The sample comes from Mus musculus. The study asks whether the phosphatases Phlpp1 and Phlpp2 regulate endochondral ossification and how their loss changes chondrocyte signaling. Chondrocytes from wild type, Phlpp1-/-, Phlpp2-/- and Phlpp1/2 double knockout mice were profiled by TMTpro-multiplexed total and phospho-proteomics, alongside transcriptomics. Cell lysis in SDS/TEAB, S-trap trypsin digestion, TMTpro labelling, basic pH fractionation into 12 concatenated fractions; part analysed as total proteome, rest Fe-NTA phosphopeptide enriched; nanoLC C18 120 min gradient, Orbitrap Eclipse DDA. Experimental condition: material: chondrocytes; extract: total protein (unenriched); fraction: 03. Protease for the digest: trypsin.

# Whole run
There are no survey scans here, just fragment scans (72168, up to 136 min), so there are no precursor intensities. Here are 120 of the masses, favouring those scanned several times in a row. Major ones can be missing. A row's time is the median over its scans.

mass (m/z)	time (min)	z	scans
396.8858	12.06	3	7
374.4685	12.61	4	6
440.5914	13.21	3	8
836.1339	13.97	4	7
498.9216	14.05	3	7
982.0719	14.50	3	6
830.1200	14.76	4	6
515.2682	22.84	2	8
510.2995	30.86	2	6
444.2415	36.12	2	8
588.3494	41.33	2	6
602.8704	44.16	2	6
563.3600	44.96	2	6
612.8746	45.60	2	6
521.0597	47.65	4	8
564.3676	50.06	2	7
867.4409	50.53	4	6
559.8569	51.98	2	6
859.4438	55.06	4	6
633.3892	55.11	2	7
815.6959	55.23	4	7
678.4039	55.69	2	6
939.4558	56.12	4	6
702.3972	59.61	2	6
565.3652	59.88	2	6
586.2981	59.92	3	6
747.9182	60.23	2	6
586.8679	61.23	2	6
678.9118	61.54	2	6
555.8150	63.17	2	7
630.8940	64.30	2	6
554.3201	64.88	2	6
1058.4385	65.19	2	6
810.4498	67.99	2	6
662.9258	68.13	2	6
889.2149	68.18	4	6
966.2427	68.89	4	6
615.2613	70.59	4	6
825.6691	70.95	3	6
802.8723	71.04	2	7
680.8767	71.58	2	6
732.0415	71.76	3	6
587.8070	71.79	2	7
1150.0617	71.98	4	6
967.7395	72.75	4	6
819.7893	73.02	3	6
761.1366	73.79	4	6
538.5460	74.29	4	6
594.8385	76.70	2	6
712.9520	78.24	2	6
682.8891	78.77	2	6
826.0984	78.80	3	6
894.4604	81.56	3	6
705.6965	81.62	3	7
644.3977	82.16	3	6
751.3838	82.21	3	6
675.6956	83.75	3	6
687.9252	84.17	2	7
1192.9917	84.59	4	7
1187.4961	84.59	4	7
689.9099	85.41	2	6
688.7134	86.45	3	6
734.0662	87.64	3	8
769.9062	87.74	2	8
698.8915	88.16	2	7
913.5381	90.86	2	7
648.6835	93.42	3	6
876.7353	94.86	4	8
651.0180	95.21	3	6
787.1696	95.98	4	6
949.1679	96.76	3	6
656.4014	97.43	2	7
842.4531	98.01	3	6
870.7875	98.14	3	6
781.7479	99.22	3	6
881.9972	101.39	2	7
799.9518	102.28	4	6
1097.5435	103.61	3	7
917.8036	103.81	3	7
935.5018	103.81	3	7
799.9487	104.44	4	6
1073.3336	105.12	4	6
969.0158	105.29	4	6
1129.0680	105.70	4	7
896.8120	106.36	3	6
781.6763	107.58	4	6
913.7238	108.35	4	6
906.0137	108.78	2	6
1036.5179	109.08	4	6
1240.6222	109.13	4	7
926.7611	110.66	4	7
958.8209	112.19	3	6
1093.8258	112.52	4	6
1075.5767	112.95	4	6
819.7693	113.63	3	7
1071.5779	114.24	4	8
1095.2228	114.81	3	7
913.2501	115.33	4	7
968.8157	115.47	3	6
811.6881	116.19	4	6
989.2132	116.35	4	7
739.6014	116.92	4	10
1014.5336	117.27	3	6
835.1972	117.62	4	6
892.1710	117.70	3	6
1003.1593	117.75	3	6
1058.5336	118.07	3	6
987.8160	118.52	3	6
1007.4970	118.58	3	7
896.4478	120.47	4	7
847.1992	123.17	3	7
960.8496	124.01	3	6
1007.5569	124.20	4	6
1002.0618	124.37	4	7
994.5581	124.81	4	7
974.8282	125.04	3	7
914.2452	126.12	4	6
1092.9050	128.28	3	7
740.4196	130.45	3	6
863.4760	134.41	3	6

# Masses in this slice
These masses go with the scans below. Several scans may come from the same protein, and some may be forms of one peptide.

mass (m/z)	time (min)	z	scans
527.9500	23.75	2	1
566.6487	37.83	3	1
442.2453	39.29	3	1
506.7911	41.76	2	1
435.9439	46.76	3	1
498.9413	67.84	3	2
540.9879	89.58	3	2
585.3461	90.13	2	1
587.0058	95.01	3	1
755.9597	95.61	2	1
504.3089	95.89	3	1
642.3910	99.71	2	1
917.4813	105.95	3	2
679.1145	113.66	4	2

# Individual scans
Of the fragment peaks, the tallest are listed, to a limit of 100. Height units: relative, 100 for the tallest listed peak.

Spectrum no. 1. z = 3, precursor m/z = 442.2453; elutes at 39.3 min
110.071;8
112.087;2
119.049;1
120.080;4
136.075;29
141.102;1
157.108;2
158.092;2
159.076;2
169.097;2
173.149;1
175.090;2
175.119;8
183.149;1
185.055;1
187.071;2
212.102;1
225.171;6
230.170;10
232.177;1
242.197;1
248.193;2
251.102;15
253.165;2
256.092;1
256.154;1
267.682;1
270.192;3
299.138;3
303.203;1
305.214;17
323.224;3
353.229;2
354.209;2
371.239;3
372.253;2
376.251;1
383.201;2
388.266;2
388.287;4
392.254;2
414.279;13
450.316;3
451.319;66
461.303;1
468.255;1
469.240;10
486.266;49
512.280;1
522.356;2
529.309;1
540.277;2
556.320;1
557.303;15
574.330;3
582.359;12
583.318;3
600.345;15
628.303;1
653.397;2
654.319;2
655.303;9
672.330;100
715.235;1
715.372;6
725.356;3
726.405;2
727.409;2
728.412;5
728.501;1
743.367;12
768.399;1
Hits: {"RLTDADAMK[TMTpro]": "very high, 99%"}
From: ATP synthase F(1) complex subunit alpha, mitochondrial (Atp5f1a, Q03265)
Identified fragments: b6 at 672.33 | y1 at 451.32 | b4 at 486.27 | cleaved tag at 305.21 | b5 at 557.30 | b7 at 743.37 | y2 at 582.36 | b4-NH3 at 469.24 | b6-NH3 at 655.30 | a7 at 715.37 | b3 at 371.24 | b7-H2O at 725.36 | b2 at 270.19 | b5-NH3 at 540.28 | b2-NH3 at 253.17 | b3-H2O at 353.23 | int. DA-CO at 159.08 | b6-H2O at 654.32 | Imm-R-NH3 at 112.09 | int. DA at 187.07 | y3 at 653.40 | b3-NH3 at 354.21 | a2 at 242.20 | b4-H2O at 468.26 | a5 at 529.31

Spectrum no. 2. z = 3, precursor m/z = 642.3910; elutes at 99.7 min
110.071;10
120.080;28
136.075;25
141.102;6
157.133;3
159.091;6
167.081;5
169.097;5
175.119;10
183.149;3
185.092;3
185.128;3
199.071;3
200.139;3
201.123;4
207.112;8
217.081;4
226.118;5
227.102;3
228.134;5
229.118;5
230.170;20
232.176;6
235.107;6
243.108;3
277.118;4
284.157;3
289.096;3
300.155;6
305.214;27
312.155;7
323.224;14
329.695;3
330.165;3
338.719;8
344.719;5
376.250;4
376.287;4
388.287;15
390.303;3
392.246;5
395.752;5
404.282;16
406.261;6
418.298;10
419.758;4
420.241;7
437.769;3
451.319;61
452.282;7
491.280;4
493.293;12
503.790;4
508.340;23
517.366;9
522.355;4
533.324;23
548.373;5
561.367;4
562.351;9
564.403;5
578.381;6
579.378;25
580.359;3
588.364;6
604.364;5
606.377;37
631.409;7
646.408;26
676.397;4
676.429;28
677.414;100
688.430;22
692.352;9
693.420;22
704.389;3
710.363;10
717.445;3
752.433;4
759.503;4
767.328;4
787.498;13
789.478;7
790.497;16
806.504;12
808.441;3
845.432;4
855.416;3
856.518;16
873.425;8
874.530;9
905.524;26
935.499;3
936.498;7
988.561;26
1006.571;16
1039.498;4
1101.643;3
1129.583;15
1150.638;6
Hits: {"[TMTpro]-TSIAIDTIINQK[TMTpro]": "very high, 99%"}
From: ATP synthase F(1) complex subunit alpha, mitochondrial (Atp5f1a, Q03265)
Identified fragments: b4 at 677.41 | y1 at 451.32 | b3 at 606.38 | cleaved tag at 305.21 | b7-H2O at 988.56 | b6 at 905.52 | y2 at 579.38 | y3 at 693.42 | b5 at 790.50 | b7 at 1006.57 | y4 at 806.50 | b2 at 493.29 | y2-NH3 at 562.35 | int. IDT-H2O at 312.16 | y4-NH3 at 789.48 | b3-H2O at 588.36 | b1 at 406.26 | int. AID at 300.16 | a3 at 578.38 | y2-H2O at 561.37 | y3-NH3 at 676.40 | int. IDT at 330.17 | b8-H2O at 1101.64

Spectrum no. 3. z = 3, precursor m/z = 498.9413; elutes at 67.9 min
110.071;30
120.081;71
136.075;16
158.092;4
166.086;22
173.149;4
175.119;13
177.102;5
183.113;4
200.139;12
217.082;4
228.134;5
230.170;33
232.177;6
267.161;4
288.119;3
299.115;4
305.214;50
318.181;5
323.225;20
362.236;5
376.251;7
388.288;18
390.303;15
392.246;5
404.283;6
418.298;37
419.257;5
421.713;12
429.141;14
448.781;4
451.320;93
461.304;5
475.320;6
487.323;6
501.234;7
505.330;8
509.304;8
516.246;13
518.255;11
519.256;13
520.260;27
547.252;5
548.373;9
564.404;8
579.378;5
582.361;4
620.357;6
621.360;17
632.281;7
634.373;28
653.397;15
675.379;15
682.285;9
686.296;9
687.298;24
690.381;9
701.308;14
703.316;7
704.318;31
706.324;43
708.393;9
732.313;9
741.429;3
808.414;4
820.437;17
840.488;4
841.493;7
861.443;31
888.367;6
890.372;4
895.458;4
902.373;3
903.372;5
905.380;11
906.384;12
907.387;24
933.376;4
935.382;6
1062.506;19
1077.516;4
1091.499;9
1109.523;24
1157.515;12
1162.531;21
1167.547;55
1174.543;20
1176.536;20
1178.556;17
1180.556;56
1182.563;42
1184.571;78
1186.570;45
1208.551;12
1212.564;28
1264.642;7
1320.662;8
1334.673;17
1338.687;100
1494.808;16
Hits: {"[TMTpro]-LTDADAMK[TMTpro] + a sodium ion in place of a proton (+21.982 Da) (site open)": "low, 40%"}
From: ATP synthase F(1) complex subunit alpha, mitochondrial (Atp5f1a, Q03265), if the peptide is right
Identified fragments: y1 at 451.32 | cleaved tag at 305.21 | b1 at 418.30 | y5 at 861.44 | b3 at 634.37 | prec at 1494.81 | y3 at 653.40 | a1 at 390.30 | y7 at 1077.52 | y2 at 582.36

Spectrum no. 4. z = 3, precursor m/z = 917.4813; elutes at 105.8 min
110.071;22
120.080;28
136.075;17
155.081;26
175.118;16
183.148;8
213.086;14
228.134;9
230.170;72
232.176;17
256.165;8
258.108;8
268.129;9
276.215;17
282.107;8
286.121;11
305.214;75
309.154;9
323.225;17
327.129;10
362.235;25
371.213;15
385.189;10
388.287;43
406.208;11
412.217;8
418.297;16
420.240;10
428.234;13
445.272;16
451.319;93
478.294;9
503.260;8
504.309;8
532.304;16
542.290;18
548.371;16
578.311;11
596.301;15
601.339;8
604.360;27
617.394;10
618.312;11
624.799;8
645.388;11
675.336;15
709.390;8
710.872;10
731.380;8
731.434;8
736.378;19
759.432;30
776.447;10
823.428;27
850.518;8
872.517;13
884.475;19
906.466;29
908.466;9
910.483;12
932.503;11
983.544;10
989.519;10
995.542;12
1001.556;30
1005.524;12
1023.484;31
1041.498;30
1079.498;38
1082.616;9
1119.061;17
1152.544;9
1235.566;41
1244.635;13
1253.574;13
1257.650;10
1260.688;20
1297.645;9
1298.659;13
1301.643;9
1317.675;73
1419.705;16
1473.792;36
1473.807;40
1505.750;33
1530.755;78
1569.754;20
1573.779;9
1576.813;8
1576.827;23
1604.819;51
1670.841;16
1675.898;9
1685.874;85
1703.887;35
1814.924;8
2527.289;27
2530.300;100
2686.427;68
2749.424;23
Hits: {"[TMTpro]-GM[Oxidation]SLNLEPDNVGVVVFGNDK[TMTpro] plus a sodium ion in place of a proton (+21.982 Da), site not determined": "high, 90%"}
From: ATP synthase F(1) complex subunit alpha, mitochondrial (Atp5f1a, Q03265)
Identified fragments: y1 at 451.32 | y13 at 1685.87 | b12-NH3 at 1530.76 | cleaved tag at 305.21 | y11 at 1473.81 | b5-CH4SO at 759.43 | b7-CH4SO at 1001.56 | y5 at 906.47 | Imm-F at 120.08 | b5 at 823.43 | b1 at 362.24 | y9 at 1260.69 | b3-CH4SO at 532.30 | b2-CH4SO at 445.27 | b3 at 596.30 | b6-CH4SO at 872.52 | y6 at 1005.52 | b4-CH4SO at 645.39 | int. PDN at 327.13 | y14 at 1814.92 | b4 at 709.39 | y6++ at 503.26 | int. VGV at 256.17

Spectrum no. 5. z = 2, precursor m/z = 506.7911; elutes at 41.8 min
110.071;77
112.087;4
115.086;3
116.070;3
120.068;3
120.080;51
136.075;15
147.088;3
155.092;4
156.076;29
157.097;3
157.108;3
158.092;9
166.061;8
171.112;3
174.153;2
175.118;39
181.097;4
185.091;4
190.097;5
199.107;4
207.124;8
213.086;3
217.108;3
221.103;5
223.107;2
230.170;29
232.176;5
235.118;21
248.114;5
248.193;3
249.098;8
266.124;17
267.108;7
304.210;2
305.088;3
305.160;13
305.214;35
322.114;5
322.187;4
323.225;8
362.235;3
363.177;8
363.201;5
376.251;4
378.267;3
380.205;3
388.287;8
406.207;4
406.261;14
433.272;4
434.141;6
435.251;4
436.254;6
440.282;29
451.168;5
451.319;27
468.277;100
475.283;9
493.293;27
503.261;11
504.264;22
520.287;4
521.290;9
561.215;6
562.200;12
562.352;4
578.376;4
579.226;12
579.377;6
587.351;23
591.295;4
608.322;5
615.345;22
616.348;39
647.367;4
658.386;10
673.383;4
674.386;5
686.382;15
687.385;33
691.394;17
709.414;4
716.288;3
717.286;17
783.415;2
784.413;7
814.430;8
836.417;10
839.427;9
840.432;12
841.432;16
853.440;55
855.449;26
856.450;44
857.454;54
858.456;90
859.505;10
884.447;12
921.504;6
Hits: none found

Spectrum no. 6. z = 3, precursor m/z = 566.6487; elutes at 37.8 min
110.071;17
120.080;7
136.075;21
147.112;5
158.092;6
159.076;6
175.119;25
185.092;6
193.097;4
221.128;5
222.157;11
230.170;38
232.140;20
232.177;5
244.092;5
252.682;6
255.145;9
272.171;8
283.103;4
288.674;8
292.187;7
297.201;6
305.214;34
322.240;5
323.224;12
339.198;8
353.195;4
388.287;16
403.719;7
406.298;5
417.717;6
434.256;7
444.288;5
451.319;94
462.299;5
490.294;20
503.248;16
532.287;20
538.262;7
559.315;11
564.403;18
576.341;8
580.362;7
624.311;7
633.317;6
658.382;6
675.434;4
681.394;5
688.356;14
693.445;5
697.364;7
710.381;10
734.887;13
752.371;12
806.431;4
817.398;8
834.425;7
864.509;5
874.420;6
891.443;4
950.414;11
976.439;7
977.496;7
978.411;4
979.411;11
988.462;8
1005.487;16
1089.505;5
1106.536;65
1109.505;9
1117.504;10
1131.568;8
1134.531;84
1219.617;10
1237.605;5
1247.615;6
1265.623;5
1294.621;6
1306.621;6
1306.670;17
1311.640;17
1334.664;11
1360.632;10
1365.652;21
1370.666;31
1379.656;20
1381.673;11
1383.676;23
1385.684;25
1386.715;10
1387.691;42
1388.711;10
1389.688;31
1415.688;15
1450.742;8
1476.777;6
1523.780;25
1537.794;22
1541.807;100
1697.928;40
Hits: {"[TMTpro]-RDEEGNEIK[TMTpro]": "very high, 99%"}
From: RNA polymerase-associated protein LEO1 (Leo1, Q5XJE5)
Identified fragments: y1 at 451.32 | b7 at 1134.53 | a7 at 1106.54 | prec at 1697.93 | cleaved tag at 305.21 | y2 at 564.40 | b6++ at 503.25 | b6 at 1005.49 | b3-NH3 at 688.36 | b2-NH3 at 559.32 | y8-H2O at 1219.62 | b7-NH3 at 1117.50 | b2++ at 288.67 | b4-NH3 at 817.40 | b6-NH3 at 988.46 | b2 at 576.34 | a6 at 977.50 | b8++ at 624.31 | b4 at 834.43 | b8 at 1247.62 | b5-NH3 at 874.42 | b4++ at 417.72 | y5 at 864.51 | y3 at 693.45 | b5 at 891.44 | a4 at 806.43 | y3-H2O at 675.43 | b3++ at 353.20

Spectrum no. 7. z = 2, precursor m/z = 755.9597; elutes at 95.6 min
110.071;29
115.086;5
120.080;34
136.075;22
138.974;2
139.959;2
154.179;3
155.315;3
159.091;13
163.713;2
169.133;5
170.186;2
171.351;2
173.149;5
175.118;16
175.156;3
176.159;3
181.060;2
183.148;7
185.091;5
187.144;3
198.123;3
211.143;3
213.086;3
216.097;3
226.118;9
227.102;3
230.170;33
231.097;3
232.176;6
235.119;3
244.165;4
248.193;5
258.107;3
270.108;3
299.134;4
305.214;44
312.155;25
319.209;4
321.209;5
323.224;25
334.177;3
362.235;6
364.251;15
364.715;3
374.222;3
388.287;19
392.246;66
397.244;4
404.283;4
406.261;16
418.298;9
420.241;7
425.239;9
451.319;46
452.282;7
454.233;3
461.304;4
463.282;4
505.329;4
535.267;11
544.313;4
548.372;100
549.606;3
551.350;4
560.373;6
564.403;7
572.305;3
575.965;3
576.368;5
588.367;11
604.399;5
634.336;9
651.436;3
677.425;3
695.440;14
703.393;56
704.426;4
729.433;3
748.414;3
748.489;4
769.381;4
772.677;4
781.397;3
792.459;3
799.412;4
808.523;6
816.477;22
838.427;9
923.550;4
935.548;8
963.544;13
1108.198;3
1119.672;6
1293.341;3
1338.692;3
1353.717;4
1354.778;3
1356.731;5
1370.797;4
Hits: {"[TMTpro]-SPVDLFPK[TMTpro]": "very high, 99%"}
From: tRNA methyltransferase 10 homolog C (Trmt10c, Q3UFY8)
Identified fragments: y2 at 548.37 | b1 at 392.25 | b4 at 703.39 | y1 at 451.32 | cleaved tag at 305.21 | Imm-F at 120.08 | int. PVD at 312.16 | b5 at 816.48 | a1 at 364.25 | y3 at 695.44 | b6 at 963.54 | b3 at 588.37 | int. PVDL at 425.24 | a6 at 935.55 | y4 at 808.52 | a3 at 560.37 | y7 at 1119.67 | a2 at 461.30 | y5 at 923.55 | int. PVDLF at 572.31 | y3-H2O at 677.43

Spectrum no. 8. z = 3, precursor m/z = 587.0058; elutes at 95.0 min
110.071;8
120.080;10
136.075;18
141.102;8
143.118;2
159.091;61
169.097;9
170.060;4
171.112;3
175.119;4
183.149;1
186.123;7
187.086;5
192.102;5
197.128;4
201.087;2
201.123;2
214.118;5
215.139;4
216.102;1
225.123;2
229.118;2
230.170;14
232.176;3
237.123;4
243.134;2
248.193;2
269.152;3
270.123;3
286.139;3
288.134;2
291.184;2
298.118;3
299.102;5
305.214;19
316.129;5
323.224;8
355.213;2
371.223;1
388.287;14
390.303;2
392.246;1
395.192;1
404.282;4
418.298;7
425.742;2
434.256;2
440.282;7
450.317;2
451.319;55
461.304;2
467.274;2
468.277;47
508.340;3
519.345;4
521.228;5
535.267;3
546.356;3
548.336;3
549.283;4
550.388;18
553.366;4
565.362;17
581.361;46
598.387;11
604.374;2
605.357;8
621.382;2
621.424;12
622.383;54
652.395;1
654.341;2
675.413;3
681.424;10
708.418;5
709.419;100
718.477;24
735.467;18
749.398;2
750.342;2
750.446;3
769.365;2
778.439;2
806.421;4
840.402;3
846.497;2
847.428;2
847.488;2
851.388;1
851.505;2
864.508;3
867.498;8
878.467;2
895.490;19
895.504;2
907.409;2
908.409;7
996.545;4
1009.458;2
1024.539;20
Hits: {"[TMTpro]-YLQWEIGNK[TMTpro]": "very high, 99%"}
From: tRNA methyltransferase 10 homolog C (Trmt10c, Q3UFY8)
Identified fragments: b3 at 709.42 | Imm-W at 159.09 | y1 at 451.32 | y3 at 622.38 | b1 at 468.28 | b2 at 581.36 | b5 at 1024.54 | cleaved tag at 305.21 | Imm-Y at 136.08 | y4 at 735.47 | y2 at 565.36 | a3 at 681.42 | y3-NH3 at 605.36 | a4 at 867.50 | a1 at 440.28 | int. WE at 316.13 | int. EI-CO at 215.14 | a2 at 553.37 | a5 at 996.55 | y2-NH3 at 548.34 | y5 at 864.51 | int. WE-H2O at 298.12 | int. IG at 171.11 | y3-H2O at 604.37 | int. WE-CO at 288.13 | y5-H2O at 846.50 | b4 at 895.50 | b4-NH3 at 878.47 | y5-NH3 at 847.49 | int. EI-H2O at 225.12 | int. IG-CO at 143.12 | int. EI at 243.13

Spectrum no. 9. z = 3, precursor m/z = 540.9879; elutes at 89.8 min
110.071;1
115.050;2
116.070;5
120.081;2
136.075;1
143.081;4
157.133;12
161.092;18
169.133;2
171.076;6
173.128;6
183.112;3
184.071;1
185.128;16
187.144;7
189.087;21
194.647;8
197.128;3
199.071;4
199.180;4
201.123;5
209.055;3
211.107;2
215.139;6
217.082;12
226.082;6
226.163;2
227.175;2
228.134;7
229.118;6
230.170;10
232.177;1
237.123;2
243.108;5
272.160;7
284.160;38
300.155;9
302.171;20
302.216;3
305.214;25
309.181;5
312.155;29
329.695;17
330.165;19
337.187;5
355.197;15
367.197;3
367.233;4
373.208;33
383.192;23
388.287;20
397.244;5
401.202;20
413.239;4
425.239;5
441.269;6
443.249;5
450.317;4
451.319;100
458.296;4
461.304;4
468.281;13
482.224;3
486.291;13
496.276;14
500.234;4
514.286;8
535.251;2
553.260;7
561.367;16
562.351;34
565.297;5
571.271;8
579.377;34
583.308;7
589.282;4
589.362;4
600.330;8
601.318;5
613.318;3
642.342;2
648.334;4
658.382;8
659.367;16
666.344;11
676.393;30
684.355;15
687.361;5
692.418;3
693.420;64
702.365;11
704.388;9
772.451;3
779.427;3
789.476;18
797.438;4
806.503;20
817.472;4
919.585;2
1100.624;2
Compared with scan 2, this peptide measures about 304.21 Da lighter. Recurring here: scan 2's y1, y2, y3 and y4. Shifted by that mass: that scan's b2 to 189.09, b3 to 302.17, b4 to 373.21, b5 to 486.29, b6 to 601.32.
Hits: {"TSIAIDTIINQK[TMTpro]": "very high, 99%"}
From: ATP synthase F(1) complex subunit alpha, mitochondrial (Atp5f1a, Q03265)
Identified fragments: y1 at 451.32 | y3 at 693.42 | b3-H2O at 284.16 | y2-NH3 at 562.35 | y2 at 579.38 | b4 at 373.21 | y3-NH3 at 676.39 | int. IDT-H2O at 312.16 | cleaved tag at 305.21 | b2 at 189.09 | b3 at 302.17 | y4 at 806.50 | int. AIDT at 401.20 | int. IDT at 330.17 | a2 at 161.09 | y4-NH3 at 789.48 | int. IA at 185.13 | y2-H2O at 561.37 | b7-H2O at 684.36 | b4-H2O at 355.20 | b5-H2O at 468.28 | b5 at 486.29 | int. IA-CO at 157.13 | int. DT at 217.08 | b7 at 702.37 | int. AID at 300.16 | b6-H2O at 583.31 | int. IN at 228.13 | int. TI-CO at 187.14 | int. SIA at 272.16 | int. TI at 215.14 | b2-H2O at 171.08 | int. ID at 229.12 | int. SI-CO at 173.13 | b6 at 601.32 | int. NQ at 243.11 | int. IDTI at 443.25 | int. SI at 201.12 | int. DT-H2O at 199.07 | b8-H2O at 797.44 | int. IAID at 413.24 | a5 at 458.30 | int. II-CO at 199.18 | int. SI-H2O at 183.11 | int. TI-H2O at 197.13 | int. II at 227.18 | y1++ at 226.16 | y5 at 919.59

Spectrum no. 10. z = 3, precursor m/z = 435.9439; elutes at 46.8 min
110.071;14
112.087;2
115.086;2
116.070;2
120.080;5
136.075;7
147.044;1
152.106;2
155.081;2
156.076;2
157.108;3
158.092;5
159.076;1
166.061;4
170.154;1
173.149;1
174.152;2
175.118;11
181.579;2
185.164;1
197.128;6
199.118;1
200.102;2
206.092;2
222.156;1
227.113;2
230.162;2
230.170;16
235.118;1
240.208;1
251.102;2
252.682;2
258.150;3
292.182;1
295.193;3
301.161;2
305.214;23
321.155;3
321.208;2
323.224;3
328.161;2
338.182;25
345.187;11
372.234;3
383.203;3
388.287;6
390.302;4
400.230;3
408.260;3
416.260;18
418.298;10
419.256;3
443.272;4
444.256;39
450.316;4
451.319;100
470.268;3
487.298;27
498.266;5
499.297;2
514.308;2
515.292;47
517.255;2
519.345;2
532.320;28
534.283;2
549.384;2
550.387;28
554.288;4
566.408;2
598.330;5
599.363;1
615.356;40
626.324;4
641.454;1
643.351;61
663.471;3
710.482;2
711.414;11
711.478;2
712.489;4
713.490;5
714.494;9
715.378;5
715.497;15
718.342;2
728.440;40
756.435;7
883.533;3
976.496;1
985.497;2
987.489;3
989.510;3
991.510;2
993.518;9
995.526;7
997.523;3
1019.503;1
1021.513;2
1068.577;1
Hits: {"RSTVAQLVK[TMTpro]": "very high, 99%"}
From: ATP synthase F(1) complex subunit alpha, mitochondrial (Atp5f1a, Q03265)
Identified fragments: y1 at 451.32 | b6 at 643.35 | b5 at 515.29 | a6 at 615.36 | a7 at 728.44 | b4 at 444.26 | y2 at 550.39 | a5 at 487.30 | cleaved tag at 305.21 | a4 at 416.26 | b3 at 345.19 | b7 at 756.44 | b5-NH3 at 498.27 | b6-NH3 at 626.32 | y3 at 663.47 | b5++ at 258.15 | b2-NH3 at 227.11 | b3-NH3 at 328.16 | Imm-R-NH3 at 112.09

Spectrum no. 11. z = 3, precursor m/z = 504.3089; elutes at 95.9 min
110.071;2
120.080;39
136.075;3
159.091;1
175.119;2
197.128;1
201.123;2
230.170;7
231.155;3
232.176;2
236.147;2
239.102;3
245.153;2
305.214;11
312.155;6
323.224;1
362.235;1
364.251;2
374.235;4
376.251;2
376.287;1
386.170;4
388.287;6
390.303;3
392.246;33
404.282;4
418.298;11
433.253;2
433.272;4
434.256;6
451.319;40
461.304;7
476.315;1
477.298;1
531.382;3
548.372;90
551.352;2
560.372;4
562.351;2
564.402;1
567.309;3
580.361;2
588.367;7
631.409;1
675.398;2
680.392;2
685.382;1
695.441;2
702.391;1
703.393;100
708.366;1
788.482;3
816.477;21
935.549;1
The same neutral mass as scan 7, at another charge and at about the same time. Recurring here: that scan's b1, b3, b4, b5, y1, y2 and y3.
Hits: {"[TMTpro]-SPVDLFPK[TMTpro]": "very high, 99%"}
From: tRNA methyltransferase 10 homolog C (Trmt10c, Q3UFY8)
Identified fragments: b4 at 703.39 | y2 at 548.37 | y1 at 451.32 | Imm-F at 120.08 | b1 at 392.25 | b5 at 816.48 | cleaved tag at 305.21 | b3 at 588.37 | a2 at 461.30 | int. PVD at 312.16 | a3 at 560.37 | a5 at 788.48 | a1 at 364.25 | y3 at 695.44 | a4 at 675.40 | int. PV at 197.13 | b4-H2O at 685.38

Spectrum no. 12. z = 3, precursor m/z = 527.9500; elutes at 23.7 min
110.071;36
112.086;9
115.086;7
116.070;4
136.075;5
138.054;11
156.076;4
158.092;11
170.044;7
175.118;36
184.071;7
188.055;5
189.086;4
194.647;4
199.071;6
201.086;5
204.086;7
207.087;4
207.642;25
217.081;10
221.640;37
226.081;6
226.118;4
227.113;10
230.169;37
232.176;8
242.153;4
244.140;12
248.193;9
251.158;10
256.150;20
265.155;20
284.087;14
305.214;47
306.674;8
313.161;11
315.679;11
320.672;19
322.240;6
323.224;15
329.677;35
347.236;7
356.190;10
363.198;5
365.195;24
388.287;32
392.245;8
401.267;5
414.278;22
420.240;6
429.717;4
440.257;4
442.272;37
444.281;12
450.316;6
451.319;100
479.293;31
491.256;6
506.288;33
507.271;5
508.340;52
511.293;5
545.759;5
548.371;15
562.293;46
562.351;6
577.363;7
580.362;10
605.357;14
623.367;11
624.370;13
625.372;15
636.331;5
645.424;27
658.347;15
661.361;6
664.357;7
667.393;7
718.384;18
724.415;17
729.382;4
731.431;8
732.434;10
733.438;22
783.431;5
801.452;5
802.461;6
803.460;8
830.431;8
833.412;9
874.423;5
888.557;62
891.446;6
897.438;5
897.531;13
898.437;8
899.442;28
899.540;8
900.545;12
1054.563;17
Hits: {"[TMTpro]-HSEAEGSEK[TMTpro]": "very high, 99%"}
From: RNA polymerase-associated protein LEO1 (Leo1, Q5XJE5)
Identified fragments: y1 at 451.32 | cleaved tag at 305.21 | b1 at 442.27 | b1++ at 221.64 | Imm-H at 110.07 | b3++ at 329.68 | b4++ at 365.20 | a1 at 414.28 | b2-H2O++ at 256.15 | b2++ at 265.16 | b3-H2O++ at 320.67 | y4 at 724.42 | b3 at 658.35 | y2 at 580.36 | b4-H2O++ at 356.19 | y3 at 667.39 | y2-H2O at 562.35 | b6-H2O at 897.44 | b2-H2O at 511.29 | b5++ at 429.72 | b4 at 729.38

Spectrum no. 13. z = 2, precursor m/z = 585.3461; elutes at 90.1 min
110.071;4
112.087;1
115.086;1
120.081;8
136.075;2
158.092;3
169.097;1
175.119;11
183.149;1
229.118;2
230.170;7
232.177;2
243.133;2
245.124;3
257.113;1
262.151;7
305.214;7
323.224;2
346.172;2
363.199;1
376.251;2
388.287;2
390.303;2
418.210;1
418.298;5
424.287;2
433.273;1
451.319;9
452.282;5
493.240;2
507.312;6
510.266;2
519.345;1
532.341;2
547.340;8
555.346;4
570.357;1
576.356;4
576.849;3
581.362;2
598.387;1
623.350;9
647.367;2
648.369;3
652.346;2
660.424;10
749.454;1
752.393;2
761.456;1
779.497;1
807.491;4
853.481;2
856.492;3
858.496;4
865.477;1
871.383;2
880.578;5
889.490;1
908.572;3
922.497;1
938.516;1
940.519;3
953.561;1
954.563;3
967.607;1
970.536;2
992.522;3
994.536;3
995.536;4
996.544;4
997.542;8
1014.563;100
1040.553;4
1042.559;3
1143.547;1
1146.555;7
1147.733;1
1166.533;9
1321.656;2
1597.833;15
Hits: {"[TMTpro]-LELFTSR": "very high, 99%"}
From: Cohesin subunit SA-2 (Stag2, O35638)
Identified fragments: y1 at 175.12 | b3 at 660.42 | y5 at 623.35 | Imm-F at 120.08 | b2 at 547.34 | cleaved tag at 305.21 | y2 at 262.15 | b1 at 418.30 | b4 at 807.49 | y2-NH3 at 245.12 | y1-NH3 at 158.09 | y6 at 752.39 | y3-NH3 at 346.17 | a1 at 390.30 | y4-NH3 at 493.24 | y4 at 510.27 | a4 at 779.50 | Imm-R-NH3 at 112.09 | y3 at 363.20 | a2 at 519.35

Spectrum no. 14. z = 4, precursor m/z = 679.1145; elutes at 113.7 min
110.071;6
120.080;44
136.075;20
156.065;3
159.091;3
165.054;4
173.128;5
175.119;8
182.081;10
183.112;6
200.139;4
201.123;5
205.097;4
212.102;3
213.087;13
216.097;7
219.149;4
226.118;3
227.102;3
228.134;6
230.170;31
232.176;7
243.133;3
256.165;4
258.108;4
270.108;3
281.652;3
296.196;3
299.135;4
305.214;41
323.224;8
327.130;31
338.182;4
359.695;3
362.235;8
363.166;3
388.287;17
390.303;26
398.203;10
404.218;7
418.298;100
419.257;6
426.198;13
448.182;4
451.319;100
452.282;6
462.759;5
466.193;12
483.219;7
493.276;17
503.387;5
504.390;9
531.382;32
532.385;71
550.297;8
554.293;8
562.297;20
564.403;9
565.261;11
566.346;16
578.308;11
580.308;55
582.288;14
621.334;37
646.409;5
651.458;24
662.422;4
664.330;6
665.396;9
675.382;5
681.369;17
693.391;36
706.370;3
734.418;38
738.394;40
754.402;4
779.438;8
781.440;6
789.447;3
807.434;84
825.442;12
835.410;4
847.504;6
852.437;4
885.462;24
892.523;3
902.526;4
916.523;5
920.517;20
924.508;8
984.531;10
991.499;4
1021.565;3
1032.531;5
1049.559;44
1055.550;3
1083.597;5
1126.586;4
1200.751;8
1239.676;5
Hits: {"[TMTpro]-GMSLNLEPDNVGVVVFGN[Deamidated]DK[TMTpro]": "very high, 99%"}
From: ATP synthase F(1) complex subunit alpha, mitochondrial (Atp5f1a, Q03265)
Identified fragments: y1 at 451.32 | b5 at 807.43 | b3 at 580.31 | Imm-F at 120.08 | b7 at 1049.56 | cleaved tag at 305.21 | y4 at 738.39 | b4 at 693.39 | int. PDN at 327.13 | y5 at 885.46 | b6 at 920.52 | b3-H2O at 562.30 | b2 at 493.28 | y3 at 681.37 | y2 at 566.35 | int. PDNVGV at 582.29 | int. PDNV at 426.20 | y6 at 984.53 | a4 at 665.40 | a5 at 779.44 | b1 at 362.24 | int. PDNVG at 483.22 | b7-NH3 at 1032.53 | y7 at 1083.60 | b4-H2O at 675.38 | int. VGV at 256.17 | a6 at 892.52 | a7 at 1021.57

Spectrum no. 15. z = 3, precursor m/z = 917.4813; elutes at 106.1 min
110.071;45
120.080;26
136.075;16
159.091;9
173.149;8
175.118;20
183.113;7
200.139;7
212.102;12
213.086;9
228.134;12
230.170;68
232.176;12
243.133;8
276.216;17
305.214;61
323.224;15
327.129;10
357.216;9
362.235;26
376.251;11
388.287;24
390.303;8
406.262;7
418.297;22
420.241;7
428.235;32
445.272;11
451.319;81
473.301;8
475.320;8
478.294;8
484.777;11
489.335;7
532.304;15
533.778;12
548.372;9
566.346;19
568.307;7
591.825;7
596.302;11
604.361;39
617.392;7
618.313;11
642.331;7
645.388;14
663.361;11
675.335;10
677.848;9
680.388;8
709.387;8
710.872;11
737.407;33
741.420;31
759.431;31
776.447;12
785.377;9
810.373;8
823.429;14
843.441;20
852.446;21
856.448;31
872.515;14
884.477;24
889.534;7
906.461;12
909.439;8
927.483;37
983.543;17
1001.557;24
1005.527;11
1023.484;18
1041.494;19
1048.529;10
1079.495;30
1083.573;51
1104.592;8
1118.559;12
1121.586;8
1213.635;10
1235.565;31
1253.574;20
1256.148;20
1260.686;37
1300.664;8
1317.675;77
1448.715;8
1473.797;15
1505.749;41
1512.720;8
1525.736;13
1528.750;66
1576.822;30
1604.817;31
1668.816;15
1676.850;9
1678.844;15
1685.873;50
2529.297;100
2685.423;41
Same precursor as scan 4 and at about the same time. A modification may sit on another residue here, which would move the fragments between the two sites. Shared peaks include that scan's b1, b3, b4, b5, y1 and y13.
Hits: {"[TMTpro]-GM[Oxidation]SLNLEPDNVGVVVFGNDK[TMTpro], carrying a sodium ion in place of a proton (+21.982 Da) at an undetermined site": "high, 90%"}
From: ATP synthase F(1) complex subunit alpha, mitochondrial (Atp5f1a, Q03265)
Identified fragments: y1 at 451.32 | cleaved tag at 305.21 | y13 at 1685.87 | b12-CH4SO at 1505.75 | y4 at 737.41 | b5-CH4SO at 759.43 | b13-CH4SO at 1604.82 | Imm-F at 120.08 | b1 at 362.24 | y5 at 884.48 | b7-CH4SO at 1001.56 | y13++ at 843.44 | y2 at 566.35 | y6 at 983.54 | b3-CH4SO at 532.30 | b13 at 1668.82 | b4-CH4SO at 645.39 | b5 at 823.43 | b6-CH4SO at 872.52 | y3-NH3 at 663.36 | b3 at 596.30 | b2-CH4SO at 445.27 | b7-NH3 at 1048.53 | y3 at 680.39 | b11 at 1512.72 | y18++ at 1121.59 | b4 at 709.39 | a3 at 568.31

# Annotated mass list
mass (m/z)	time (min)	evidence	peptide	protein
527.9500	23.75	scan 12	[TMTpro]-HSEAEGSEK[TMTpro]	Leo1
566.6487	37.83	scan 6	[TMTpro]-RDEEGNEIK[TMTpro]	Leo1
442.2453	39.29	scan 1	RLTDADAMK[TMTpro]	Atp5f1a
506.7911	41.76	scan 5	not assigned	-
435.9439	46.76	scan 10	RSTVAQLVK[TMTpro]	Atp5f1a
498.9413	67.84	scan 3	[TMTpro]-LTDADAMK[TMTpro] and a sodium ion in place of a proton (+21.982 Da), position not fixed by the fragments (only a guess)	Atp5f1a, if the peptide is right
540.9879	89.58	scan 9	TSIAIDTIINQK[TMTpro]	Atp5f1a
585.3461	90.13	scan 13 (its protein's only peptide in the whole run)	[TMTpro]-LELFTSR	Stag2 (rests on one peptide)
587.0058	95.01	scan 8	[TMTpro]-YLQWEIGNK[TMTpro]	Trmt10c
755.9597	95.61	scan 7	[TMTpro]-SPVDLFPK[TMTpro]	Trmt10c
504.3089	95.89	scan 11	[TMTpro]-SPVDLFPK[TMTpro]	Trmt10c
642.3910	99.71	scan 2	[TMTpro]-TSIAIDTIINQK[TMTpro]	Atp5f1a
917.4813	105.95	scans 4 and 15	[TMTpro]-GM[Oxidation]SLNLEPDNVGVVVFGNDK[TMTpro] with a sodium ion in place of a proton (+21.982 Da) (unlocalised)	Atp5f1a
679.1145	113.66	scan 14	[TMTpro]-GMSLNLEPDNVGVVVFGN[Deamidated]DK[TMTpro]	Atp5f1a

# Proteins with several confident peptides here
- Scans 1, 2, 4, 9, 10, 14 and 15: 4 peptides of ATP synthase F(1) complex subunit alpha, mitochondrial (Atp5f1a, Q03265). These scans cover residues 104-123, 219-230 and 253-270 of its 553 residues. Scan 3 may belong here too.
- Scans 6 and 12: 2 peptides of RNA polymerase-associated protein LEO1 (Leo1, Q5XJE5). These scans cover residues 129-137 and 427-435 of its 667 residues.
- Scans 7, 8 and 11: 2 peptides of tRNA methyltransferase 10 homolog C (Trmt10c, Q3UFY8). These scans cover residues 272-279 and 336-344 of its 414 residues.